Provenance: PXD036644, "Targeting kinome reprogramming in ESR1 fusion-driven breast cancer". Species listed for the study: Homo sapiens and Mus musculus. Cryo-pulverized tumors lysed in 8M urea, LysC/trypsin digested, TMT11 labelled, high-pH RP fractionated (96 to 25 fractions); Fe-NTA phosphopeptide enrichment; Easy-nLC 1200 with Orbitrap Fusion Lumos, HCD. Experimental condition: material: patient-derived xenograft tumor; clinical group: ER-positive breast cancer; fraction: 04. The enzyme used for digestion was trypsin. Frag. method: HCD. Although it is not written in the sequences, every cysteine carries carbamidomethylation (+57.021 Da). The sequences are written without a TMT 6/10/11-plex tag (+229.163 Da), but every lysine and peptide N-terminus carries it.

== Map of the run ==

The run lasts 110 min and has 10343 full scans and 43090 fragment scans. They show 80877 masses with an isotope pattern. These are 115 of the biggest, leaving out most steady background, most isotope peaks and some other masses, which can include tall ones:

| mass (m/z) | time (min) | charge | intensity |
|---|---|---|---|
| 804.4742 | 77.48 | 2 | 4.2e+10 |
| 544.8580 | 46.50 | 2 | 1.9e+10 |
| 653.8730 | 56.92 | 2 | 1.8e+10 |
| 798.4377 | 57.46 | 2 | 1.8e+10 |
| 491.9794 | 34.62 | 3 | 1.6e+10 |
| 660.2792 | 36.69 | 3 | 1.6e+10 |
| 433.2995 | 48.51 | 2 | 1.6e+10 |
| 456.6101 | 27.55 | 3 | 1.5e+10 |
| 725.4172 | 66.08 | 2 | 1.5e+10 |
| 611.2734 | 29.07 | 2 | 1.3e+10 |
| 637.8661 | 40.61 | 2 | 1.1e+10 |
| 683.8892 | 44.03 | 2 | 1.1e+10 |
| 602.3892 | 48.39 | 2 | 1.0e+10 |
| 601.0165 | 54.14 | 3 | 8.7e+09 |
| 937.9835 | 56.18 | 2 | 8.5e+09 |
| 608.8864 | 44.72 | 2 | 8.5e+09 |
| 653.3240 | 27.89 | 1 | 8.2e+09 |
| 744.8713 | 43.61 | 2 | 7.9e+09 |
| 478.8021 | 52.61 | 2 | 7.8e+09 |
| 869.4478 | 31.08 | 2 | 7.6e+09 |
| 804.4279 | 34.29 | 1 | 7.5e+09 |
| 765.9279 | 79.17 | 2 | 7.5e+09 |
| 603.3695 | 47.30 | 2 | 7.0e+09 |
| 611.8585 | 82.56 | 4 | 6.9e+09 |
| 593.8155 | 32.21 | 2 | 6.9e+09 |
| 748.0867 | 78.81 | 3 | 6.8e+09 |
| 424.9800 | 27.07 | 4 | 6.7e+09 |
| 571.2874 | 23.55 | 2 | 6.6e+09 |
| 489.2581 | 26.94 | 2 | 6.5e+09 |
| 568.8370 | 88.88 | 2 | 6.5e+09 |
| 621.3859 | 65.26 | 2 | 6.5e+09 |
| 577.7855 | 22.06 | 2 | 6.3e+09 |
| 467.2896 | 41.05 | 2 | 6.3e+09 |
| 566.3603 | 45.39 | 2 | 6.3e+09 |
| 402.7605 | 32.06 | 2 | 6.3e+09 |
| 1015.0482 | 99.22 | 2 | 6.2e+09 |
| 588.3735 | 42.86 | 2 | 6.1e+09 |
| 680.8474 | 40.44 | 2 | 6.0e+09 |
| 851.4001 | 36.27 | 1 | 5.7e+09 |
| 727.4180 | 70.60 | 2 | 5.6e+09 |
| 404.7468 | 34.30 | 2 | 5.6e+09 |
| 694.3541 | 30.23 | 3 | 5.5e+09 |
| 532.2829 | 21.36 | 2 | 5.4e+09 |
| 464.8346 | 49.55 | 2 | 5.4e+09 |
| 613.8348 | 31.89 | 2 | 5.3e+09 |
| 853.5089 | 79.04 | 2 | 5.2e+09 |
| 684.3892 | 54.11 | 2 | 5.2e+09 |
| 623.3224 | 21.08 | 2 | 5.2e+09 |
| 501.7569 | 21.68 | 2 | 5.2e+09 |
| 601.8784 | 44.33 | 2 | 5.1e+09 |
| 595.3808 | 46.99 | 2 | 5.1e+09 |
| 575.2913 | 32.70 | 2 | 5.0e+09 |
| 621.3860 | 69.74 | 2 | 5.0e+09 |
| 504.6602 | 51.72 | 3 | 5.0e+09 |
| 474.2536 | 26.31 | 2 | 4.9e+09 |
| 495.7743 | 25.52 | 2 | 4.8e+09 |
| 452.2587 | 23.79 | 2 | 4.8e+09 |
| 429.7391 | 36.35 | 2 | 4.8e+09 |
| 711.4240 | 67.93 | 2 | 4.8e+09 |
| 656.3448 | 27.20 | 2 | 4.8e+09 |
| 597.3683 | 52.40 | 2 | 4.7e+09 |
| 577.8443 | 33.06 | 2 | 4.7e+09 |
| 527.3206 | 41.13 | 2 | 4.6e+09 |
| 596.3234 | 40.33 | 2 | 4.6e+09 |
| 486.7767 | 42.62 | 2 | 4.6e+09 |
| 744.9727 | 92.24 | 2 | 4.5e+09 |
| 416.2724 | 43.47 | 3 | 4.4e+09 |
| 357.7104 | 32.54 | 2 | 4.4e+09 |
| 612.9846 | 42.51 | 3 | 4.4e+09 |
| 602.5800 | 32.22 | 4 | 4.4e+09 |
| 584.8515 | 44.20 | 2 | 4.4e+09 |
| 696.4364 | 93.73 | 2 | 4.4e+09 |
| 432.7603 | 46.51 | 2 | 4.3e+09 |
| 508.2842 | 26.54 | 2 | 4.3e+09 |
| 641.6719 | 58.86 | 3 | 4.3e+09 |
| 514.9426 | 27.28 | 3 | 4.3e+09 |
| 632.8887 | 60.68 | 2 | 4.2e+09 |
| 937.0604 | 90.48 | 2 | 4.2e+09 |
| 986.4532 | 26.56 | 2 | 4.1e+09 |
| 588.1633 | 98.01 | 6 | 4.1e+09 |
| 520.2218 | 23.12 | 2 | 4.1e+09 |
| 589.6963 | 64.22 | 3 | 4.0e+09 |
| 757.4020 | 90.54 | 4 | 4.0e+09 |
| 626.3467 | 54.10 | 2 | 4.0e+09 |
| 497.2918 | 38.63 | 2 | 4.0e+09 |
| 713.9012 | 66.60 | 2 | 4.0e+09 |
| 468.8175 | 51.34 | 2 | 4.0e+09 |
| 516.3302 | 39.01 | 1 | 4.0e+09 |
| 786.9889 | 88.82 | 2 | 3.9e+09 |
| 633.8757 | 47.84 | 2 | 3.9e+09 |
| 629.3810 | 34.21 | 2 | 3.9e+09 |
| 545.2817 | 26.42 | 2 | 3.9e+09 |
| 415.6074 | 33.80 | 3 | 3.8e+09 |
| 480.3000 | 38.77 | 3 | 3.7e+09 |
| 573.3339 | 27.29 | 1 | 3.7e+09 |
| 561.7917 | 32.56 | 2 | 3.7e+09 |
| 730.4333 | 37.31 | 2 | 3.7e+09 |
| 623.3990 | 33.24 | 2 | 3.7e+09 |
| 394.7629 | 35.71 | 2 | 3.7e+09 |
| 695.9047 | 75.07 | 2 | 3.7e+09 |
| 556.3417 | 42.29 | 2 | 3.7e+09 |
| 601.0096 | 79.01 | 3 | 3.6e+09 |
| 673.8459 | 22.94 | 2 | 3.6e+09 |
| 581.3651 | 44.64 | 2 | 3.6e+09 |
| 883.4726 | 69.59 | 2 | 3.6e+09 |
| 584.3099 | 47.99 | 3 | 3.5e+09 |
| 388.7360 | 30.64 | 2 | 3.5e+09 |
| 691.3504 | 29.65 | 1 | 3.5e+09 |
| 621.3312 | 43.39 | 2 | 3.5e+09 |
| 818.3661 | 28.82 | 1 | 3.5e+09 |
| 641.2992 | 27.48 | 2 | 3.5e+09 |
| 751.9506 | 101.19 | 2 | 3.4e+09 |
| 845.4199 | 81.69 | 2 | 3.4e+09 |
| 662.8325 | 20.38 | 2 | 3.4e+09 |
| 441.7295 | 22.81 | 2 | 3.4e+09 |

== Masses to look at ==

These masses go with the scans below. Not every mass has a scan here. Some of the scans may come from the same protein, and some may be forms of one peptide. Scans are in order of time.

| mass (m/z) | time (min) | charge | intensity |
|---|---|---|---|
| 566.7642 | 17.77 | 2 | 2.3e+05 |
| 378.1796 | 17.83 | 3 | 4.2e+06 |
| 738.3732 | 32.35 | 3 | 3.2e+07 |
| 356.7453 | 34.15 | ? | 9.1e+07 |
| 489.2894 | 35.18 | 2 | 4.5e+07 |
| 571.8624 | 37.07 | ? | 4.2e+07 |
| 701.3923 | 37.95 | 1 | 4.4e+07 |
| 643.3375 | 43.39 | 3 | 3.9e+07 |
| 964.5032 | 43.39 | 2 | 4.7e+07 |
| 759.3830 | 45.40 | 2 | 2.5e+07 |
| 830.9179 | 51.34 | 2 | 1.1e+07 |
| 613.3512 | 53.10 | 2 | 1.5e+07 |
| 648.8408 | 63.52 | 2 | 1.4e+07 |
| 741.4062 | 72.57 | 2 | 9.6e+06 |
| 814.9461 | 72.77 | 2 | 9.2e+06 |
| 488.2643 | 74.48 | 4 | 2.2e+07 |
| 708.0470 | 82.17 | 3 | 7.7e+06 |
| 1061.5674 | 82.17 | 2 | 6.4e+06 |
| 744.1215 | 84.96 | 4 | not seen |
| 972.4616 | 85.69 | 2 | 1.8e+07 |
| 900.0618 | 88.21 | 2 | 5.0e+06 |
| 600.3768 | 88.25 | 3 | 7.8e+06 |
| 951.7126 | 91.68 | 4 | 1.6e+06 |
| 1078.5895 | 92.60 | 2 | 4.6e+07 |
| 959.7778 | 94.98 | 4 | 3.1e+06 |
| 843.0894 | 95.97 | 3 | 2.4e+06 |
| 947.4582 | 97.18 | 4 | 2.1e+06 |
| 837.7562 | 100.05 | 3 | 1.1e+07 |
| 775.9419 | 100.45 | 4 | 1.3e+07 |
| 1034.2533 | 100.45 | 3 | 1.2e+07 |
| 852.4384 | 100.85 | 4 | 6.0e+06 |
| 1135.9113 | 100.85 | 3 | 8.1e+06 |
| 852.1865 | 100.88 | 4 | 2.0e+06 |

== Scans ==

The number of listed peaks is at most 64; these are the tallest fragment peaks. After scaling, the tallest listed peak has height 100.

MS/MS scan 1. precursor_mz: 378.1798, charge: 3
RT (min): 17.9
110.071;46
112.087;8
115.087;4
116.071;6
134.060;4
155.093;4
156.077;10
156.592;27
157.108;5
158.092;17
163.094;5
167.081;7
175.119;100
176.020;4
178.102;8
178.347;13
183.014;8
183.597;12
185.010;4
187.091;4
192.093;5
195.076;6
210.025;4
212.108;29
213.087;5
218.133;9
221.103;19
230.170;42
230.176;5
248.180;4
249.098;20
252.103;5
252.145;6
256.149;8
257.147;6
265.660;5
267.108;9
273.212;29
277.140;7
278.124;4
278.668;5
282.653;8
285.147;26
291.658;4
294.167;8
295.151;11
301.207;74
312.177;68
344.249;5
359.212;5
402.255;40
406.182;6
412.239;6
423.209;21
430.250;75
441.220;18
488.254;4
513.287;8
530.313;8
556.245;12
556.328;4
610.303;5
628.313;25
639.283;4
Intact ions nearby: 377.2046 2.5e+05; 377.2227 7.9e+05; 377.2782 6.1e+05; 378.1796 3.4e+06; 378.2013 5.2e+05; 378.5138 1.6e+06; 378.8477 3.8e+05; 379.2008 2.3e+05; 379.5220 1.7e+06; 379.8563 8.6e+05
What each peak is: y1 175.119, y2 312.177, y2^2 156.592, y3 441.220, y4 556.245, b1 301.207, b2 430.250, y1-H2O 157.108, y1-NH3 158.092, y2-H2O 294.167, y2-NH3 295.151, y3-H2O 423.209, y3-H2O^2 212.108, y5-CH4SO 639.283, b2-H2O 412.239, b3-CH4SO 513.287, b4-CH4SO 628.313, a1 273.212, a2 402.255, int EH-H2O 249.098, int EH 267.108, imm H 110.071, imm R-NH3 112.087, cleaved tag 230.170
Best match: AEM(ox)DEHR [almost certain]

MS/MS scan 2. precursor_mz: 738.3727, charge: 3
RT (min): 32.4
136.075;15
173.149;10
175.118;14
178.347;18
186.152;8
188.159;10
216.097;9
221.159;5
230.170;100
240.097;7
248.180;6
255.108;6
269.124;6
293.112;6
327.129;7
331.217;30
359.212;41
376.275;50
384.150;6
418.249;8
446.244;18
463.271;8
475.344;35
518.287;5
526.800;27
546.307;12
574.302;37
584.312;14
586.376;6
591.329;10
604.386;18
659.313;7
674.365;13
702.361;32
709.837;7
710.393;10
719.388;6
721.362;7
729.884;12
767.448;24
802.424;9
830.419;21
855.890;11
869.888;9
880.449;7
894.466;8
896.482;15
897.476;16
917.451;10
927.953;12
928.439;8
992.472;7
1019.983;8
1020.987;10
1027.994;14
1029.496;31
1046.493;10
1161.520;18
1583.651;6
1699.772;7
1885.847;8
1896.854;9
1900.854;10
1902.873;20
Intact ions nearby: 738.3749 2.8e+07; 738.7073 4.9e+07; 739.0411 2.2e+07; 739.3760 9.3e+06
What each peak is: y1 376.275, y2 475.344, y3 604.386, y4 767.448, y6^2 526.800, y7^2 584.312, y13^2 927.953, b1 359.212, b2 446.244, b3 574.302, b4 702.361, b5 830.419, b6 917.451, b7 1046.493, b8 1161.520, b9^2 659.313, b12^2 869.888, y3-H2O 586.376, y6-NH3^2 518.287, a1 331.217, a2 418.249, a3 546.307, a4 674.365, a5 802.424, int SQ 216.097, int EY 293.112, imm Y 136.075, cleaved tag 230.170
Best match: ESQQQSEDREYEVK [almost certain]

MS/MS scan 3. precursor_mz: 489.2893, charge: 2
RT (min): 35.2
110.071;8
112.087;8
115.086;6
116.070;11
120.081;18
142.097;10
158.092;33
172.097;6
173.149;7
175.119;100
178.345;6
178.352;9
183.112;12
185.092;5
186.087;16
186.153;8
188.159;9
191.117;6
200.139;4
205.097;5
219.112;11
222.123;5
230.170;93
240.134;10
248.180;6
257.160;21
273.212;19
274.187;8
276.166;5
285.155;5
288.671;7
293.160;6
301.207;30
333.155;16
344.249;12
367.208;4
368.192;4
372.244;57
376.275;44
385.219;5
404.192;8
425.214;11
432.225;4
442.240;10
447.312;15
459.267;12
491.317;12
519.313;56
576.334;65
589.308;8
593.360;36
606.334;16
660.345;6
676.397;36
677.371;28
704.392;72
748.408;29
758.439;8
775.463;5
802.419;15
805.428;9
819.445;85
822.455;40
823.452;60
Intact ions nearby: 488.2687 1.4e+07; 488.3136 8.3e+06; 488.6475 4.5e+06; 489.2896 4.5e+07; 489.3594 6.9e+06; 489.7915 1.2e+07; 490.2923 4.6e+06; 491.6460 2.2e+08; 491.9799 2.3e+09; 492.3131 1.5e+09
What each peak is: y1 175.119, y2 274.187, y4 459.267, y5 606.334, y6 677.371, b1 301.207, b2 372.244, b3 519.313, b4 576.334, b5 704.392, y1-NH3 158.092, y2-NH3 257.160, y3-NH3 385.219, y4-NH3 442.240, y5-NH3 589.308, y6-NH3 660.345, a1 273.212, a2 344.249, a3 491.317, a5 676.397, int GQ 186.087, int AF-CO 191.117, int FG 205.097, int AF 219.112, int GQV 285.155, int FGQ 333.155, int AFGQ 404.192, int FGQV 432.225, imm R-NH3 112.087, imm F 120.081, cleaved tag 230.170
Best match: AAFGQVR [almost certain]

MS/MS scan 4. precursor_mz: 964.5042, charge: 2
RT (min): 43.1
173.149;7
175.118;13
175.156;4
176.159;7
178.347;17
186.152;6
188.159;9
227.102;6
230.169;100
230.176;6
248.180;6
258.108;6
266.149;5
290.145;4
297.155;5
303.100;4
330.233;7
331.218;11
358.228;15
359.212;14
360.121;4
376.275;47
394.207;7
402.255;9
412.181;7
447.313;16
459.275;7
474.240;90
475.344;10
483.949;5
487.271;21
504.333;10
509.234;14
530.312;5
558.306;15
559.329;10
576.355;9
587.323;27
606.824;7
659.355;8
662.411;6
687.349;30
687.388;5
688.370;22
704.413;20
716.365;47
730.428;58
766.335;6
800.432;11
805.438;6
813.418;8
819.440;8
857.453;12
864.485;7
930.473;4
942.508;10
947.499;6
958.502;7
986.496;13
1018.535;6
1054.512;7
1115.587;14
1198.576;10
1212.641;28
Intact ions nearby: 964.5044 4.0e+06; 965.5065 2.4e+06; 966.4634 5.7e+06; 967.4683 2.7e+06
What each peak is: y1 376.275, y2 447.313, y3 576.355, y4 704.413, y5 819.440, y6 947.499, y7 1018.535, y8 1115.587, y9 1212.641, y9^2 606.824, b1 359.212, b2 474.240, b3 587.323, b4 716.365, b5 813.418, y4-NH3 687.388, y6-NH3 930.473, a1 331.218, a3 559.329, a4 688.370, int EP 227.102, int QE 258.108, int PPA 266.149, int PAQ 297.155, int PPAQ 394.207, int PAQD 412.181, int PPAQD 509.234, cleaved tag 230.169
Best match: EDLEPPAQDQEAK [almost certain]

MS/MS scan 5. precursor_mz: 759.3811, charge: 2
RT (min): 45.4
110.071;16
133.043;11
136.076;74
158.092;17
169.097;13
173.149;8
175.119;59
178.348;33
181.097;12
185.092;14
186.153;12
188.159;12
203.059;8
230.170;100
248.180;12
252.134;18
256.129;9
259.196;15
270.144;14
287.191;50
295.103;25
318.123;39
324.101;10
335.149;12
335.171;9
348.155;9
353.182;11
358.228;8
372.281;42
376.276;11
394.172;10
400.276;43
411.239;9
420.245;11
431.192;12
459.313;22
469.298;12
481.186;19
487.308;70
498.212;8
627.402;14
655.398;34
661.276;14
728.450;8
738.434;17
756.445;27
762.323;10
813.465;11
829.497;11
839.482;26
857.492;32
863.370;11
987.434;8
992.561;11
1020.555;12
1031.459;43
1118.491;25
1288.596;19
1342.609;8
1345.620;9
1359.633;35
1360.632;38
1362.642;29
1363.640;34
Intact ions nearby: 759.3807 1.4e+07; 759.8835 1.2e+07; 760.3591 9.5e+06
What each peak is: y1 175.119, y2 335.149, y3 498.212, y4 661.276, y5 762.323, y6 863.370, y8 1031.459, y9 1118.491, b1 287.191, b2 400.276, b3 487.308, b5 655.398, b6 756.445, b7 857.492, b8 1020.555, y1-NH3 158.092, y2-NH3 318.123, y3-NH3 481.186, b3-H2O 469.298, b6-H2O 738.434, b7-H2O 839.482, a1 259.196, a2 372.281, a3 459.313, a5 627.402, a6 728.450, a7 829.497, a8 992.561, int PA 169.097, int SP 185.092, int PAT-H2O 252.134, int SPA 256.129, int PAT 270.144, int YC 324.101, imm C(cam) 133.043, imm Y 136.076, cleaved tag 230.170
Best match: GLSPATTYYCR [almost certain]

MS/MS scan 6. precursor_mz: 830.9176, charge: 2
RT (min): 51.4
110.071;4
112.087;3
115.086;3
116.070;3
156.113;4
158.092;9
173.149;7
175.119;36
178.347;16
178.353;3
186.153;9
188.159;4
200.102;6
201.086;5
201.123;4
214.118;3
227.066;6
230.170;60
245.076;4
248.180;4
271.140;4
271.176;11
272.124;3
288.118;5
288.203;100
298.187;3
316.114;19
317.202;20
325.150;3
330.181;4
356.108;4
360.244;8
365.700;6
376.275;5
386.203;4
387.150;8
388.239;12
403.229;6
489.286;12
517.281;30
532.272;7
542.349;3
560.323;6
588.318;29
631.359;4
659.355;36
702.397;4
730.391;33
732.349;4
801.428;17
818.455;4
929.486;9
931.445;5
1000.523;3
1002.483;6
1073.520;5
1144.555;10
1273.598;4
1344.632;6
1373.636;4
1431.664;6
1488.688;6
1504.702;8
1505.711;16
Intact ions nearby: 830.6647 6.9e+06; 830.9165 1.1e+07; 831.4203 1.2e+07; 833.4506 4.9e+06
What each peak is: y1 175.119, y2 288.203, y3 403.229, y4 532.272, y6 732.349, y8 931.445, y9 1002.483, y10 1073.520, y11 1144.555, y12 1273.598, y13 1344.632, b1 317.202, b2 388.239, b3 517.281, b4 588.318, b5 659.355, b6 730.391, b7 801.428, b8 929.486, b9 1000.523, b12 1373.636, y1-NH3 158.092, y2-NH3 271.176, y3-NH3 386.203, a2 360.244, a3 489.286, a4 560.323, a5 631.359, a6 702.397, int AQ 200.102, int AE 201.086, int AAA 214.118, int ED-H2O 227.066, int ED 245.076, int AAQ 271.140, int AEA 272.124, imm R-NH3 112.087, cleaved tag 230.170
Best match: SAEAAAAQAEEDLR [almost certain]

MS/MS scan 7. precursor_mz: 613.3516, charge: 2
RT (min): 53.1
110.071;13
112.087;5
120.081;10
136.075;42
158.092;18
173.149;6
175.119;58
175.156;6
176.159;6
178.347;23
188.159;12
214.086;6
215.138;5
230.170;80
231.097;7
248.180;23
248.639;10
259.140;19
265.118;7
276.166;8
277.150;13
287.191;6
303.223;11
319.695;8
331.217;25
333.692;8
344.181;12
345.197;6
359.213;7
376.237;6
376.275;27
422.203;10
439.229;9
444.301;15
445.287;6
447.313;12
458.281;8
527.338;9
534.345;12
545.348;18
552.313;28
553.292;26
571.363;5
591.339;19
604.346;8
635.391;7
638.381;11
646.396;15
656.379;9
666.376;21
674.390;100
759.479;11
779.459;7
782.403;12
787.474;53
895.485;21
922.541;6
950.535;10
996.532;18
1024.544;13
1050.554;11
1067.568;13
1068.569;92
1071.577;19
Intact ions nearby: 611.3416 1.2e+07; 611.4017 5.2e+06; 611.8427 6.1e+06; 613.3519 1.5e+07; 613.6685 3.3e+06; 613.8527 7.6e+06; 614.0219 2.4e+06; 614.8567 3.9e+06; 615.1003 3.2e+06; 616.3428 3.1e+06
What each peak is: y1 175.119, y2 276.166, y3 439.229, y4 552.313, y6 782.403, y7 895.485, b1 331.217, b2 444.301, b3 545.348, b4 674.390, b5 787.474, b6 950.535, y1-NH3 158.092, y2-NH3 259.140, y3-NH3 422.203, b3-H2O 527.338, b4-H2O 656.379, a1 303.223, a4 646.396, a5 759.479, a6 922.541, prec-H2O^2 604.346, int LT 215.138, int TE 231.097, int YT 265.118, int LTE 344.181, imm R-NH3 112.087, imm Y 136.075, cleaved tag 230.170
Best match: TLTELYTR [almost certain]

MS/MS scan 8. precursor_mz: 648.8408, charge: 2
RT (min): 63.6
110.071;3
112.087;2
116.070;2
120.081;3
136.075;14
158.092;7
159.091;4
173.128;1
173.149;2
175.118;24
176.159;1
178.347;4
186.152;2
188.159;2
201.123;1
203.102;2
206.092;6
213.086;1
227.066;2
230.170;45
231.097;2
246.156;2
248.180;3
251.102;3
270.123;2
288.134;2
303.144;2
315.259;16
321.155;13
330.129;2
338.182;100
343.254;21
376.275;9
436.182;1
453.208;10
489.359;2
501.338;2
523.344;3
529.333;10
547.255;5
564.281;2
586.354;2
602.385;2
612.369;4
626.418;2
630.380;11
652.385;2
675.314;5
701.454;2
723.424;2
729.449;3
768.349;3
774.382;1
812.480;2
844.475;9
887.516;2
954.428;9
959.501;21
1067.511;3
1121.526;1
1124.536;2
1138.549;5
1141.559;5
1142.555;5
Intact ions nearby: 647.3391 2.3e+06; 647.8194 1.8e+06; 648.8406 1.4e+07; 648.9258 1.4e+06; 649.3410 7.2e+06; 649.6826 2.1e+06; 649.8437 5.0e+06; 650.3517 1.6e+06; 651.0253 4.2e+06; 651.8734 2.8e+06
What each peak is: y1 175.118, y2 338.182, y3 453.208, y6 768.349, y7 954.428, b1 343.254, b2 529.333, b3 630.380, b4 729.449, b5 844.475, b6 959.501, y1-NH3 158.092, y2-NH3 321.155, y3-NH3 436.182, b3-H2O 612.369, a1 315.259, a2 501.338, a3 602.385, a4 701.454, int TV-CO 173.128, int TV 201.123, int WT-H2O 270.123, int WT 288.134, int VDD 330.129, imm R-NH3 112.087, imm Y 136.075, imm W 159.091, cleaved tag 230.170
Best match: IWTVDDYR [almost certain]

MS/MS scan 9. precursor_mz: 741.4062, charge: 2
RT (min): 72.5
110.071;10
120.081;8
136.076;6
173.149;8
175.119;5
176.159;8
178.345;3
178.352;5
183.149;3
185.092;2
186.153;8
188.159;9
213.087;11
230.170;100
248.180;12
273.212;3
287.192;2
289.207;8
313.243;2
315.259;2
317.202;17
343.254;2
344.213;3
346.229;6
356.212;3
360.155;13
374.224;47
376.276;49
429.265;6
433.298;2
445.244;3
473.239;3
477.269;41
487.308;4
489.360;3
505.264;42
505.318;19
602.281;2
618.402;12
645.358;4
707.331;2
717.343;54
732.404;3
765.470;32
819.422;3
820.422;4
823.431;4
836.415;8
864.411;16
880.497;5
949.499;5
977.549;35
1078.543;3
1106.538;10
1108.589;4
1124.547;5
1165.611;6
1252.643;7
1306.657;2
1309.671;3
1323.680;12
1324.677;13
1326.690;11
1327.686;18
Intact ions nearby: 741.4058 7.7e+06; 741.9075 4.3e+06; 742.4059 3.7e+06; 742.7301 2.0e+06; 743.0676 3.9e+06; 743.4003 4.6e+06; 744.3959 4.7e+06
What each peak is: y1 376.276, y2 505.318, y3 618.402, y4 765.470, y5 880.497, y6 977.549, y7 1108.589, y8 1165.611, b1 317.202, b2 374.224, b3 505.264, b5 717.343, b6 864.411, b8 1106.538, y2-H2O 487.308, b2-H2O 356.212, a1 289.207, a2 346.229, a3 477.269, a6 836.415, a8 1078.543, prec-H2O^2 732.404, int PD-CO 185.092, int PD 213.087, int PDF 360.155, int PDFL 473.239, int PDFLE 602.281, imm F 120.081, cleaved tag 230.170
Best match: SGMPDFLEK [almost certain]

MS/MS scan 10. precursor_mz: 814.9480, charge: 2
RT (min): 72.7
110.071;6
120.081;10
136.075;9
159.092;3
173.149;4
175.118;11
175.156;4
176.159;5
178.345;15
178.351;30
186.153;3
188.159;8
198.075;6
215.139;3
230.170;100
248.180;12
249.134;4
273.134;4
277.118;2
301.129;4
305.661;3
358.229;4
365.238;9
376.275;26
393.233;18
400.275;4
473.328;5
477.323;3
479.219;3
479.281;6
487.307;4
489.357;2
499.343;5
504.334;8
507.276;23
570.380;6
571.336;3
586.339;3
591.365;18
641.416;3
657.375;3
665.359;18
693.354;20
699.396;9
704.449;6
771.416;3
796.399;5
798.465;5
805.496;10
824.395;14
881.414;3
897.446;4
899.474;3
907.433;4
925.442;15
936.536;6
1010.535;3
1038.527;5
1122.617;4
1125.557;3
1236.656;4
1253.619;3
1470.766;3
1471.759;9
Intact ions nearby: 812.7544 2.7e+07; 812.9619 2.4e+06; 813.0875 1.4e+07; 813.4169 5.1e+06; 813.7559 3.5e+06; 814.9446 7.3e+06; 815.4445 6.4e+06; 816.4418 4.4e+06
What each peak is: y1 376.275, y2 504.334, y3 591.365, y4 704.449, y5 805.496, y6 936.536, y7 1122.617, y8 1236.656, b1 393.233, b2 507.276, b3 693.354, b4 824.395, b5 925.442, b6 1038.527, b7 1125.557, b8 1253.619, y2-NH3 487.307, b5-H2O 907.433, a1 365.238, a2 479.281, a3 665.359, a4 796.399, a5 897.446, a6 1010.535, int TL 215.139, int NW-CO 273.134, int NW 301.129, imm Y 136.075, imm W 159.092, cleaved tag 230.170
Best match: YNWMTLSQK [almost certain]

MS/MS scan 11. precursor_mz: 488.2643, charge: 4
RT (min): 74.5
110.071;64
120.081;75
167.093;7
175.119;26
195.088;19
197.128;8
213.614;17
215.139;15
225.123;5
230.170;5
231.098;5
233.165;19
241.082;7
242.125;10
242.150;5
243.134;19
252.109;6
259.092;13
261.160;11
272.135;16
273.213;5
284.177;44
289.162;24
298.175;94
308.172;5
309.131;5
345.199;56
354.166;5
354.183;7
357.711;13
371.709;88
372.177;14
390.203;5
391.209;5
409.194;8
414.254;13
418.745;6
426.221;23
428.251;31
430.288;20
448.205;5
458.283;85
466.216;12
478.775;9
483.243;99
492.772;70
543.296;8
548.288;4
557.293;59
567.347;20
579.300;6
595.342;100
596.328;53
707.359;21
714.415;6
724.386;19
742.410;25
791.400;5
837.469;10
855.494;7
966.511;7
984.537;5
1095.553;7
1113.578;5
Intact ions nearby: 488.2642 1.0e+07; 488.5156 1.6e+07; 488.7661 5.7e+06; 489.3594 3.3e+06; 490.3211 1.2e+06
What each peak is: y1 175.119, y2 289.162, y3 426.221, y3^2 213.614, y4 483.243, y4^2 242.125, y5 596.328, y6 724.386, y7 837.469, y8 966.511, y9 1095.553, b1 345.199, b2 458.283, b3 595.342, b3^2 298.175, b4 742.410, b4^2 371.709, b5 855.494, b5^2 428.251, b6 984.537, b6^2 492.772, b7 1113.578, b7^2 557.293, y2-NH3 272.135, y3-NH3 409.194, y4-NH3 466.216, y5-NH3 579.300, y6-NH3 707.359, y6-NH3^2 354.183, a2 430.288, a3 567.347, a4 714.415, int GH-CO 167.093, int GH 195.088, int LE-CO 215.139, int LE-H2O 225.123, int EE-CO 231.098, int FL-CO 233.165, int EE-H2O 241.082, int LQ 242.150, int LE 243.134, int HN 252.109, int EE 259.092, int FL 261.160, int LGH 308.172, int GHN 309.131, int LEE-H2O 354.166, int LEE 372.177, int FLE 390.203, imm H 110.071, imm F 120.081, cleaved tag 230.170
Best match: DLHFLEELQLGHNR [almost certain]

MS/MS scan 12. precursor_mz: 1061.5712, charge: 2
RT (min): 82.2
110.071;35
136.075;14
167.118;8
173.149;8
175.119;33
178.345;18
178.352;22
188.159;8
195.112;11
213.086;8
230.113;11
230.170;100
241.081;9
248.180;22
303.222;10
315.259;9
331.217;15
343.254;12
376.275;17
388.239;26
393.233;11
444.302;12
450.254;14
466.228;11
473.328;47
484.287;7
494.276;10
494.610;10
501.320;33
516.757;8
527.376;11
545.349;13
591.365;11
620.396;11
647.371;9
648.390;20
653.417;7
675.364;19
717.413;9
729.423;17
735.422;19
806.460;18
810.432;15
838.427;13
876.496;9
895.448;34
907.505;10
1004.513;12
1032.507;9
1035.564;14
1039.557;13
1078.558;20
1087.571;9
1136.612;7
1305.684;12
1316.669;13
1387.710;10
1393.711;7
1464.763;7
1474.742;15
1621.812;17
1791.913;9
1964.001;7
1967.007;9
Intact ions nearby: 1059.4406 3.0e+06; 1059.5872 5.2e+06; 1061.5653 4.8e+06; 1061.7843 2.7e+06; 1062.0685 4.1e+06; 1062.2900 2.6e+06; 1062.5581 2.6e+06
What each peak is: y1 175.119, y6 729.423, y9 1087.571, y11 1316.669, y12 1387.710, y13 1474.742, y16 1791.913, b1 331.217, b2 388.239, b3 501.320, b4 648.390, b5 735.422, b6 806.460, b7 907.505, b8 1035.564, b9 1136.612, b11 1393.711, b13 1621.812, y4-NH3 484.287, b5-H2O 717.413, a1 303.222, a3 473.328, a4 620.396, cleaved tag 230.170
Best match: TGLFSATQTQEVENLVR [almost certain]
Further peaks fit a co-eluting peptide: YGPQYGHPPPPPPPPEYGPHADSPVLMVYGLDQSK, charge 4, m/z 1061.54; its peaks: y1 376.275, b2 450.254, y3 591.365, b4 675.364, b5 838.427, y6 876.496, b6 895.448, b7 1032.507, y7 1039.557

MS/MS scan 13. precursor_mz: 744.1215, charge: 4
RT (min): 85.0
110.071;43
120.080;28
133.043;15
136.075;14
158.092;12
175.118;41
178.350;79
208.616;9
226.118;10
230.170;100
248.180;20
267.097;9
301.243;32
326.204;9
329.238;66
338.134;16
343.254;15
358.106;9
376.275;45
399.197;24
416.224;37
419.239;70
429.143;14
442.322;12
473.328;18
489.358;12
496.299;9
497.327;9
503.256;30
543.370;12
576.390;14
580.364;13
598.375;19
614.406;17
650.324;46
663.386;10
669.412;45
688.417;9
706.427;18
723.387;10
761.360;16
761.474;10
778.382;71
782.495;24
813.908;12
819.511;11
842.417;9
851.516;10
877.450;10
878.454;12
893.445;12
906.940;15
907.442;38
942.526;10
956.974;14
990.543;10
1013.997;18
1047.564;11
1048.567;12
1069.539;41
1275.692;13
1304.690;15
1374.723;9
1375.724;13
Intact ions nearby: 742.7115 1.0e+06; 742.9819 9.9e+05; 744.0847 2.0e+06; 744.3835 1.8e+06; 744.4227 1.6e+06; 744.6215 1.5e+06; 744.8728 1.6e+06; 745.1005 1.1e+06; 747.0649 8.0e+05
What each peak is: y1 175.118, y4 416.224, y4^2 208.616, y5 503.256, y6 650.324, y7 778.382, y8 877.450, b1 329.238, b3 497.327, b4 598.375, b5 669.412, b6 782.495, b7 942.526, b11 1374.723, b13^2 813.908, b14^2 842.417, b15^2 906.940, y1-NH3 158.092, y4-NH3 399.197, y7-NH3 761.360, b4-H2O 580.364, a1 301.243, imm H 110.071, imm F 120.080, imm C(cam) 133.043, cleaved tag 230.170, b11 isotope 1375.724
Best match: VPATALCVFDAHDGEVNAVQFSPGSR [almost certain]

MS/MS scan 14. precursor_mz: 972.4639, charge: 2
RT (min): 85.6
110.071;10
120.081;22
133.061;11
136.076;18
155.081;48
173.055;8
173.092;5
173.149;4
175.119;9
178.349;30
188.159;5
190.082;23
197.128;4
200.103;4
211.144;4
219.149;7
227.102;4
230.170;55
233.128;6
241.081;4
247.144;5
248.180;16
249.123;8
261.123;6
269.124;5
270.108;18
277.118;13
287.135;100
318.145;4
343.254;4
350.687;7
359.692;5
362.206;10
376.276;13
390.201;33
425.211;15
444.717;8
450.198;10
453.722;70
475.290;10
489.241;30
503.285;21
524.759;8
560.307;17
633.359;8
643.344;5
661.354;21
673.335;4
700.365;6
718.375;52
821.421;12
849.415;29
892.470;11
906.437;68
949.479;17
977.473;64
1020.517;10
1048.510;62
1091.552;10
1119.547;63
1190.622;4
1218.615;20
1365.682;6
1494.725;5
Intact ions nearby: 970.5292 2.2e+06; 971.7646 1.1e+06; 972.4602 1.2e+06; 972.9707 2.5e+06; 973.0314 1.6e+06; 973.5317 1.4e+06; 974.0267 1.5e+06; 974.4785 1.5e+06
What each peak is: y1 133.061, y2 190.082, y3 287.135, y4 450.198, b1 390.201, b2 503.285, b3 560.307, b4 661.354, b5 718.375, b6 849.415, b7 906.437, b8 977.473, b9 1048.510, b10 1119.547, b11 1218.615, b12 1365.682, b13 1494.725, y2-NH3 173.055, y3-H2O 269.124, y3-NH3 270.108, b4-H2O 643.344, b5-H2O 700.365, a1 362.206, a2 475.290, a4 633.359, a6 821.421, a8 949.479, a9 1020.517, a10 1091.552, a11 1190.622, int PG 155.081, int GAA 200.103, int VF-CO 219.149, int YP-CO 233.128, int VF 247.144, int FE-CO 249.123, int YP 261.123, int FE 277.118, int YPG 318.145, imm F 120.081, imm Y 136.076, cleaved tag 230.170
Best match: CIGTGMGAAAVFEYPGN [almost certain]

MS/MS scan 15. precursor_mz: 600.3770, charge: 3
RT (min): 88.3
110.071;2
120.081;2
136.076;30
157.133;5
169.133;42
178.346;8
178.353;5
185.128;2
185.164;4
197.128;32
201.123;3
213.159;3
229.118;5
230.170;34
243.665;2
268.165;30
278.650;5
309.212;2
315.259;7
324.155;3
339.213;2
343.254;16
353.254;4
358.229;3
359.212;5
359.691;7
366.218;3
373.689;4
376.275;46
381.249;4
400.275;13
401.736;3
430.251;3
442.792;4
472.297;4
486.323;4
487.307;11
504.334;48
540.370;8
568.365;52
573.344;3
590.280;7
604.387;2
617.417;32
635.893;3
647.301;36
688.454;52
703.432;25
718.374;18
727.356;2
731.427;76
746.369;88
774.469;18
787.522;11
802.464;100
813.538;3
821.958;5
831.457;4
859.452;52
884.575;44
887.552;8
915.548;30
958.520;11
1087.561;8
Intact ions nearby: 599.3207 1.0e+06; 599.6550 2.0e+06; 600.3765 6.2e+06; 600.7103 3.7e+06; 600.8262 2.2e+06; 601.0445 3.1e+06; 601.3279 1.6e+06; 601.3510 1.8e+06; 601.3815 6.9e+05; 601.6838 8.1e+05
What each peak is: y1 376.275, y2 504.334, y3 617.417, y3^2 309.212, y4 688.454, y5 787.522, y6 884.575, y6^2 442.792, b1 343.254, b2 400.275, b4 568.365, b5 731.427, b6 802.464, b7 915.548, y2-H2O 486.323, y2-NH3 487.307, a1 315.259, a4 540.370, a5 703.432, a6 774.469, a7 887.552, int AI-CO 157.133, int PV-CO 169.133, int AI 185.128, int PV 197.128, int PVA 268.165, int AIPV 381.249, imm Y 136.076, cleaved tag 230.170
Best match: IGPAYAIPVALQK [almost certain]

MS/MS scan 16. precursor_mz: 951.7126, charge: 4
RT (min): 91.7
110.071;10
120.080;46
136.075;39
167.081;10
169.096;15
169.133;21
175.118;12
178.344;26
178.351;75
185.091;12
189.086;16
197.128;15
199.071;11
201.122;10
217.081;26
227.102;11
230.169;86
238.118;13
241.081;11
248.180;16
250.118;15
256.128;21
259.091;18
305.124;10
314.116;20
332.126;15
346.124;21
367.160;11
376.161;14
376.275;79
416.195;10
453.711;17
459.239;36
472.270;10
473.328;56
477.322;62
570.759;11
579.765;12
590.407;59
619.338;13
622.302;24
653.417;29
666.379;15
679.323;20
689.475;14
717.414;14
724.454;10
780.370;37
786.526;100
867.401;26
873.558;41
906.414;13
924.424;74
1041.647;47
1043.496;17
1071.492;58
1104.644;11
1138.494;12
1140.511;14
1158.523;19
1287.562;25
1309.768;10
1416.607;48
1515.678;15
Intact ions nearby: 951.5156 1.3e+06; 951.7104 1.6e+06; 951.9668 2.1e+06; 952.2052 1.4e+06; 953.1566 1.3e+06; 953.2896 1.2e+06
What each peak is: y1 376.275, y2 477.322, y3 590.407, y4 689.475, y5 786.526, y6 873.558, y8 1041.647, b2 459.239, b3 622.302, b4 679.323, b5 780.370, b6 867.401, b7 924.424, b8 1071.492, b9 1158.523, b10 1287.562, b11 1416.607, b12 1515.678, b7-H2O 906.414, b9-H2O 1140.511, a8 1043.496, int PS-H2O 167.081, int AP 169.096, int PV-CO 169.133, int PS 185.091, int TS 189.086, int PV 197.128, int SE-H2O 199.071, int SE 217.081, int APS-H2O 238.118, int EE-H2O 241.081, int APS 256.128, int EE 259.091, int PSM(ox)-H2O 314.116, int PSM(ox) 332.126, int SEE 346.124, imm F 120.080, imm Y 136.075, cleaved tag 230.169
Best match: NDYGTSGFSEEVLYYTSGCAPSM(ox)PASPVLTK at M+1 [more likely than not]; NDYGTSGFSEEVLYYTSGCAP(ox)SMPASPVLTK at M+1 [less likely]
Same sequence; the site is what is uncertain.

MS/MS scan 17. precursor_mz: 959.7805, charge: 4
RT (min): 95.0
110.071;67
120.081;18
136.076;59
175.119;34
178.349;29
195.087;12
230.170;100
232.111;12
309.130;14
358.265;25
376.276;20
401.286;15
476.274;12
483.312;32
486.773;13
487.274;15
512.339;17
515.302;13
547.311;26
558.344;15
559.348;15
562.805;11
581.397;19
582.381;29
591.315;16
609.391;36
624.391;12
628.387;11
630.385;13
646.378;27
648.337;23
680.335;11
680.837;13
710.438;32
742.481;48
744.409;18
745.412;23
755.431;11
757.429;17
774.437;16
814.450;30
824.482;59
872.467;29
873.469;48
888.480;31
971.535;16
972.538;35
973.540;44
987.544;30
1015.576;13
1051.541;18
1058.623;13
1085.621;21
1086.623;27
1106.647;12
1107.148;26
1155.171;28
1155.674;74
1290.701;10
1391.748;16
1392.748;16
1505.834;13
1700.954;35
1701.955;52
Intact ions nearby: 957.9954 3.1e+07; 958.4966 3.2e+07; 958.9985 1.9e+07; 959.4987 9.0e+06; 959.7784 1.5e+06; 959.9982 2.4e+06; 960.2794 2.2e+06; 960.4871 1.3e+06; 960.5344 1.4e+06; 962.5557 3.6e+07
What each peak is: y1 175.119, y3 401.286, y6 742.481, y9 1015.576, y11 1290.701, y12 1391.748, y15 1700.954, y18^2 1106.647, y19^2 1155.171, b2 476.274, b3 547.311, b4 646.378, b5 774.437, b6 888.480, b7 1051.541, b10^2 680.335, y13-NH3^2 744.409, b3-CH4SO 483.312, b4-CH4SO 582.381, b5-CH4SO 710.438, b6-CH4SO 824.482, b7-CH4SO 987.544, int HGN 309.130, int PGK 512.339, int PPGK 609.391, imm H 110.071, imm F 120.081, imm Y 136.076, cleaved tag 230.170, b10^2 isotope 680.837, y18^2 isotope 1107.148, y19^2 isotope 1155.674, y12 isotope 1392.748, y15 isotope 1701.955
Best match: M(ox)VAVQNYHGNPAPPGKPVLTFQTGDVIELLR [almost certain]

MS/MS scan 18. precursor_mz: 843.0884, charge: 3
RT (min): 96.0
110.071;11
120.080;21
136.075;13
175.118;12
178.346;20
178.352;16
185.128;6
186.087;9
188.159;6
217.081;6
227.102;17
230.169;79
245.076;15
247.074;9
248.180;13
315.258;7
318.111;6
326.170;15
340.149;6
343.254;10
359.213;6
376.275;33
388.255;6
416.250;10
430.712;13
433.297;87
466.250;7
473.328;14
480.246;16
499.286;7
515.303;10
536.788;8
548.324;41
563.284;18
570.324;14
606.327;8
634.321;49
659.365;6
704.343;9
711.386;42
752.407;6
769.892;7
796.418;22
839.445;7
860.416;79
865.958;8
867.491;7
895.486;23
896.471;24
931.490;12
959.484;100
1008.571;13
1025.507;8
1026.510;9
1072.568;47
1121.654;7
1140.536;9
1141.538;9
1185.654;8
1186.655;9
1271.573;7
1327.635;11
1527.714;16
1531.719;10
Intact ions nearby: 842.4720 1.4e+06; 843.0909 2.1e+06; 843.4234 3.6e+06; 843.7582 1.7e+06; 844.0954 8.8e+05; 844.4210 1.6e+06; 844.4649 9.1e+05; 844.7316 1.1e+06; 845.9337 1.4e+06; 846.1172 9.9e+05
What each peak is: y1 376.275, y2 433.297, y3 548.324, y4 711.386, y5 839.445, y6 896.471, y7 1025.507, y8 1140.536, y9 1271.573, b1 416.250, b2 563.284, b3 634.321, b5 860.416, b6 959.484, b7 1072.568, b8 1185.654, b2-CH4SO 499.286, b3-CH4SO 570.324, b5-CH4SO 796.418, b6-CH4SO 895.486, b7-CH4SO 1008.571, b8-CH4SO 1121.654, a1 388.255, a3 606.327, a6 931.490, int LA 185.128, int GQ 186.087, int DE-CO 217.081, int PE 227.102, int DE 245.076, int MD 247.074, int AMD 318.111, int PEV 326.170, imm Y 136.075, cleaved tag 230.169, y7 isotope 1026.510, y8 isotope 1141.538, b8 isotope 1186.655
Best match: WM(ox)APEVILAMDEGQYDGK [almost certain]

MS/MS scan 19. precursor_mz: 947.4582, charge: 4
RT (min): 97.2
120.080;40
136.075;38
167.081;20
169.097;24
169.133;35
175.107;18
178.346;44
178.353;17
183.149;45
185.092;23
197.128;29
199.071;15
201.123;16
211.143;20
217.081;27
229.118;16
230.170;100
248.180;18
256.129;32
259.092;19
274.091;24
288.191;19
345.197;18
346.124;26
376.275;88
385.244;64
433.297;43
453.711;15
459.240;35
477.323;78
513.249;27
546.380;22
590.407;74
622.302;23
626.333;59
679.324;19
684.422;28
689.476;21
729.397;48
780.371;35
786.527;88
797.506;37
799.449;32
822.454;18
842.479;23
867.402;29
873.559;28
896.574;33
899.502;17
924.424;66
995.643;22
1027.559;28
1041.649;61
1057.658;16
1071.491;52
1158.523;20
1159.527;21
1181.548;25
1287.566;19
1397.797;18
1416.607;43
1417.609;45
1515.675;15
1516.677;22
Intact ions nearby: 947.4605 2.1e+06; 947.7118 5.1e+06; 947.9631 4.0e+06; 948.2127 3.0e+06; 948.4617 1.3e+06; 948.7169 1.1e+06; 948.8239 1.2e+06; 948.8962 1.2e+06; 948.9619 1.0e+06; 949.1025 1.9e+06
What each peak is: y1 376.275, y2 477.323, y3 590.407, y4 689.476, y5 786.527, y6 873.559, y8 1041.649, b2 459.240, b3 622.302, b4 679.324, b5 780.371, b6 867.402, b7 924.424, b8 1071.491, b9 1158.523, b10 1287.566, b11 1416.607, b12 1515.675, int PS-H2O 167.081, int AP 169.097, int PV-CO 169.133, int PS 185.092, int PV 197.128, int SE-H2O 199.071, int EV-CO 201.123, int SE 217.081, int EV 229.118, int APS 256.129, int EE 259.092, int SEE 346.124, imm F 120.080, imm Y 136.075, cleaved tag 230.170, b9 isotope 1159.527, b11 isotope 1417.609, b12 isotope 1516.677
Best match: NDYGTSGFSEEVLYYTSGCAPSMPASPVLTK [almost certain]

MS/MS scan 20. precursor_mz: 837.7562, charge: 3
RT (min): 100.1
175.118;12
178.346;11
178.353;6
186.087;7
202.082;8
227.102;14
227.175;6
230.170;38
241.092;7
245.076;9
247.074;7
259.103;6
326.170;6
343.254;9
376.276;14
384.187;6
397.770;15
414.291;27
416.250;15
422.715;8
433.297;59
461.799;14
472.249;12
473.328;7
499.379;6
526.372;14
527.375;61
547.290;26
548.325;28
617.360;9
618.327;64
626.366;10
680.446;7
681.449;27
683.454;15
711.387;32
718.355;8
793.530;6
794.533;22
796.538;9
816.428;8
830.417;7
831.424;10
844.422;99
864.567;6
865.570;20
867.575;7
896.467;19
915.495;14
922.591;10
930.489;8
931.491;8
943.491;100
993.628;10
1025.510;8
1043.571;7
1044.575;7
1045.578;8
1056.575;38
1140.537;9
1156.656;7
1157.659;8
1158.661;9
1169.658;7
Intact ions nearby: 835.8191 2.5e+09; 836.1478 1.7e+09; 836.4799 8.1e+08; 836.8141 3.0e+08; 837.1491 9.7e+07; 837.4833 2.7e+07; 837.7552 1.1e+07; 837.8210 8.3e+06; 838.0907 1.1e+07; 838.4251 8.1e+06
Compared with scan 18, this peptide measures about 16.00 Da lighter. Shared peaks include scan 18's b1, y1, y2, y3, y4, y6, y7 and y8. Shifted by that mass: scan 18's b2 to 547.290, b3 to 618.327, b5 to 844.422, b6 to 943.491, b7 to 1056.575.
What each peak is: y1 376.276, y2 433.297, y3 548.325, y4 711.387, y6 896.467, y7 1025.510, y8 1140.537, b1 416.250, b2 547.290, b3 618.327, b5 844.422, b6 943.491, b7 1056.575, b8 1169.658, a5 816.428, a6 915.495, int GQ 186.087, int PE 227.102, int IL 227.175, int DE 245.076, int MD 247.074, int PEV 326.170, cleaved tag 230.170
Best match: WMAPEVILAMDEGQYDGK [almost certain]

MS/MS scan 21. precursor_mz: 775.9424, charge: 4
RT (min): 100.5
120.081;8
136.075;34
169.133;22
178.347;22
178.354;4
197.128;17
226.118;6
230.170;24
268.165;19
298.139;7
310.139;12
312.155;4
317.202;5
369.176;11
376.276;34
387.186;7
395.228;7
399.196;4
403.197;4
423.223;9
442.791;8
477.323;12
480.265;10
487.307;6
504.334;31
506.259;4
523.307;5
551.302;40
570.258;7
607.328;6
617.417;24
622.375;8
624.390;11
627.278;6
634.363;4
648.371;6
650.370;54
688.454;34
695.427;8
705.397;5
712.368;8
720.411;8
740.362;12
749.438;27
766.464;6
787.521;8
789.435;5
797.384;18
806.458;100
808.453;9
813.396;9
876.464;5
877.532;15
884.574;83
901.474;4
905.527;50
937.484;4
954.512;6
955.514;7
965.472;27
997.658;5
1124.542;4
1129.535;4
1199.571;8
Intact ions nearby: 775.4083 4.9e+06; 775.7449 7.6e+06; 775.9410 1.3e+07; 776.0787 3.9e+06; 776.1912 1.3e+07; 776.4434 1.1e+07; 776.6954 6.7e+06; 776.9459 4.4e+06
Relative to scan 15, the neutral mass is about 1301.63 Da heavier. Shared peaks include that scan's y1, y2, y3, y4, y5, y6 and y6^2.
What each peak is: y1 376.276, y2 504.334, y3 617.417, y4 688.454, y5 787.521, y6 884.574, y6^2 442.791, y7 997.658, b1 317.202, b2 480.265, b3 551.302, b4 650.370, b5 749.438, b6 806.458, b7 905.527, y2-NH3 487.307, a3 523.307, a4 622.375, a7 877.532, int VP-CO 169.133, int VP 197.128, int GPA 226.118, int IGP 268.165, int PPD 310.139, int PAYA 403.197, int PPDI 423.223, int PPDIM(ox) 570.258, int PPDIM(ox)G 627.278, imm Y 136.075, cleaved tag 230.170
Best match: SYAVVGVPPDIM(ox)GIGPAYAIPVALQK [almost certain]

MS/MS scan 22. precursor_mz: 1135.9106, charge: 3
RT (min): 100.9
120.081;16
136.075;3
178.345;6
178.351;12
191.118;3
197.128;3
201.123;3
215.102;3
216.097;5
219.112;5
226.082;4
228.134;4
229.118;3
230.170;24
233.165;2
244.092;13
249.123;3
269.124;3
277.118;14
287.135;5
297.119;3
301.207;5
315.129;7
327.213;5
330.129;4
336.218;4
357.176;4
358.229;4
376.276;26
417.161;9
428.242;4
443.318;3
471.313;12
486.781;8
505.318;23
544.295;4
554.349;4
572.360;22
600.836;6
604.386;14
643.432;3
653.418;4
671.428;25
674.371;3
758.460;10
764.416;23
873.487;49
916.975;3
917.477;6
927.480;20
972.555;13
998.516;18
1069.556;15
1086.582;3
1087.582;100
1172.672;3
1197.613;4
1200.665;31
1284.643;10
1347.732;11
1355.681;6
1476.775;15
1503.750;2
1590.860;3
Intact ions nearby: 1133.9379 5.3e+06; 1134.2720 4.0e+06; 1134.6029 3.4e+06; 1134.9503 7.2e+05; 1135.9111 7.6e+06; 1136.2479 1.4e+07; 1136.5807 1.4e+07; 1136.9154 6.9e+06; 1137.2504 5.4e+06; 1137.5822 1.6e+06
What each peak is: y1 376.276, y2 505.318, y3 604.386, y4 764.416, y5 927.480, y6 998.516, y7 1069.556, y8 1197.613, y9 1284.643, y10 1355.681, b1 301.207, b2 358.229, b3 471.313, b4 572.360, b5 671.428, b6 758.460, b7 873.487, b8 972.555, b9 1087.582, b10 1200.665, b11 1347.732, b12 1476.775, b4-H2O 554.349, b5-H2O 653.418, a3 443.318, a5 643.432, a10 1172.672, int AF-CO 191.118, int TV 201.123, int DV 215.102, int SQ 216.097, int AF 219.112, int NE-H2O 226.082, int IN 228.134, int DI 229.118, int NE 244.092, int FE-CO 249.123, int ASQ-H2O 269.124, int FE 277.118, int ASQ 287.135, int NEA-H2O 297.119, int NEA 315.129, int DVD 330.129, int EIN 357.176, int SDVD 417.161, imm F 120.081, imm Y 136.075, cleaved tag 230.170
Best match: AGLTVSDVDIFEINEAFASQAAYCVEK [almost certain]

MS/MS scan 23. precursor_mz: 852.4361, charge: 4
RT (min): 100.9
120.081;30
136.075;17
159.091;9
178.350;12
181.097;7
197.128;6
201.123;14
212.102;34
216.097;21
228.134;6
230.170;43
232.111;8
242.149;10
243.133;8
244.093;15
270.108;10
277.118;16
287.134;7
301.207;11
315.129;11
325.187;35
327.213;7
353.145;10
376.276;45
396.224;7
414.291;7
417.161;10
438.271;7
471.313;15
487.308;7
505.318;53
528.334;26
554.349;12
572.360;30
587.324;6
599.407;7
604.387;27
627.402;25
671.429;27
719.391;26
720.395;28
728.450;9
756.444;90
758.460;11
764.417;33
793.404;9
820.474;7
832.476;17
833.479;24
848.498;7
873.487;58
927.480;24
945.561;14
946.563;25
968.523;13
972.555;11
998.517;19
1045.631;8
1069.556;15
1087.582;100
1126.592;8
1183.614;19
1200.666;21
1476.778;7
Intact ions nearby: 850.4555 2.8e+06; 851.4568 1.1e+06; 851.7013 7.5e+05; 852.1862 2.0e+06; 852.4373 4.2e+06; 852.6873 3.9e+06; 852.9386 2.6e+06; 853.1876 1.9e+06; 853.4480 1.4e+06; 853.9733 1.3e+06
What each peak is: y1 376.276, y2 505.318, y3 604.387, y4 764.417, y5 927.480, y6 998.517, y7 1069.556, b1 301.207, b3 471.313, b4 572.360, b5 671.429, b6 758.460, b7 873.487, b8 972.555, b9 1087.582, b10 1200.666, b12 1476.778, y2-H2O 487.308, b4-H2O 554.349, int TV 201.123, int SQ 216.097, int IN 228.134, int EI 243.133, int NE 244.093, int FE 277.118, int ASQ 287.134, int NEA 315.129, int SDVD 417.161, imm F 120.081, imm Y 136.075, cleaved tag 230.170
Best match: AGLTVSDVDIFEINEAFASQAAYCVEK at M+1 [highly likely]

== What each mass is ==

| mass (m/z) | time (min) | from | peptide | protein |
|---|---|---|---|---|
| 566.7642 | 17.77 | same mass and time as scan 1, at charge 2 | AEM(ox)DEHR | TAOK3 (or a close relative) |
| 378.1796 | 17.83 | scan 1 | AEM(ox)DEHR | TAOK3 (or a close relative) |
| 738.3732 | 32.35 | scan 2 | ESQQQSEDREYEVK | SAMD9 |
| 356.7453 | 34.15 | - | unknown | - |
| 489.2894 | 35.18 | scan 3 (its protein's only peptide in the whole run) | AAFGQVR | SLC25A19 (rests on one peptide) |
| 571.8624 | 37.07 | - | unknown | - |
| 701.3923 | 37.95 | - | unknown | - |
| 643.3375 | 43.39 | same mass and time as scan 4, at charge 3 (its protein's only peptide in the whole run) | EDLEPPAQDQEAK | Sncg (rests on one peptide) |
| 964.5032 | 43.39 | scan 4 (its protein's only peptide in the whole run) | EDLEPPAQDQEAK | Sncg (rests on one peptide) |
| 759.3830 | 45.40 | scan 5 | GLSPATTYYCR | FNDC3A |
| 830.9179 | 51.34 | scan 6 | SAEAAAAQAEEDLR | TOR4A |
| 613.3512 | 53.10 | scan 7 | TLTELYTR | ABCA3 |
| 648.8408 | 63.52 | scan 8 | IWTVDDYR | ATG16L1 |
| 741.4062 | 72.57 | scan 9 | SGMPDFLEK | STARD7 |
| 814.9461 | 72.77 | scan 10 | YNWMTLSQK | ABCA3 |
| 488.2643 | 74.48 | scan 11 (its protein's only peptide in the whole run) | DLHFLEELQLGHNR | Igfals (rests on one peptide) |
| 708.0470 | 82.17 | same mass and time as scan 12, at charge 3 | TGLFSATQTQEVENLVR | DDX55 |
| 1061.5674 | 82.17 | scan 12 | TGLFSATQTQEVENLVR | DDX55 |
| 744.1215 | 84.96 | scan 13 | VPATALCVFDAHDGEVNAVQFSPGSR | ATG16L1 |
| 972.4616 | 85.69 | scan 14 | CIGTGMGAAAVFEYPGN | ACAA1 (or a close relative) |
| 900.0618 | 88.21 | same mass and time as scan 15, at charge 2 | IGPAYAIPVALQK | ACAA1 |
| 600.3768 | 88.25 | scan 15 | IGPAYAIPVALQK | ACAA1 |
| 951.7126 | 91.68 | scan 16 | NDYGTSGFSEEVLYYTSGCAPSM(ox)PASPVLTK at M+1 (site uncertain) | FNDC3A |
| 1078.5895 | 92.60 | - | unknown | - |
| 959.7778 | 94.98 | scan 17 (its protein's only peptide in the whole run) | M(ox)VAVQNYHGNPAPPGKPVLTFQTGDVIELLR | Vav2 (rests on one peptide) |
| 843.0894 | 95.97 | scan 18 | WM(ox)APEVILAMDEGQYDGK | TAOK3 (or a close relative) |
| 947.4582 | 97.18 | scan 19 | NDYGTSGFSEEVLYYTSGCAPSMPASPVLTK | FNDC3A |
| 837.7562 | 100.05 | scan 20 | WMAPEVILAMDEGQYDGK | TAOK3 (or a close relative) |
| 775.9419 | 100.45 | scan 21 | SYAVVGVPPDIM(ox)GIGPAYAIPVALQK | ACAA1 |
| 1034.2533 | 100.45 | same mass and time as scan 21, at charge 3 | SYAVVGVPPDIM(ox)GIGPAYAIPVALQK | ACAA1 |
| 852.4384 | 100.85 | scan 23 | AGLTVSDVDIFEINEAFASQAAYCVEK at M+1 | ACAA1 |
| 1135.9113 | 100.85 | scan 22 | AGLTVSDVDIFEINEAFASQAAYCVEK | ACAA1 |
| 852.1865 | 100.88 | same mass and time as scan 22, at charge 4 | AGLTVSDVDIFEINEAFASQAAYCVEK | ACAA1 |

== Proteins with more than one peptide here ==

- Scans 1, 18 and 20: 2 peptides of Serine/threonine-protein kinase TAO3 (TAOK3, Q9H2K8, Homo sapiens). These scans cover residues 184-201 and 484-490 of its 898 residues. Each could also come from a close relative.
- Scans 5, 16 and 19: 2 peptides of Fibronectin type-III domain-containing protein 3A (FNDC3A, Q9Y2H6, Homo sapiens). These scans cover residues 447-477 and 818-828 of its 1198 residues.
- Scans 7 and 10: 2 peptides of Phospholipid-transporting ATPase ABCA3 (ABCA3, Q99758, Homo sapiens). These scans cover residues 396-404 and 1344-1351 of its 1704 residues.
- Scans 8 and 13: 2 peptides of Autophagy-related protein 16-1 (ATG16L1, Q676U5, Homo sapiens). These scans cover residues 310-335 and 392-399 of its 607 residues.
- Scans 14, 15, 21, 22 and 23: 4 peptides of 3-ketoacyl-CoA thiolase, peroxisomal (ACAA1, P09110, Homo sapiens). These scans cover residues 306-358 and 408-424 of its 424 residues. 1 of the peptides could also come from a close relative.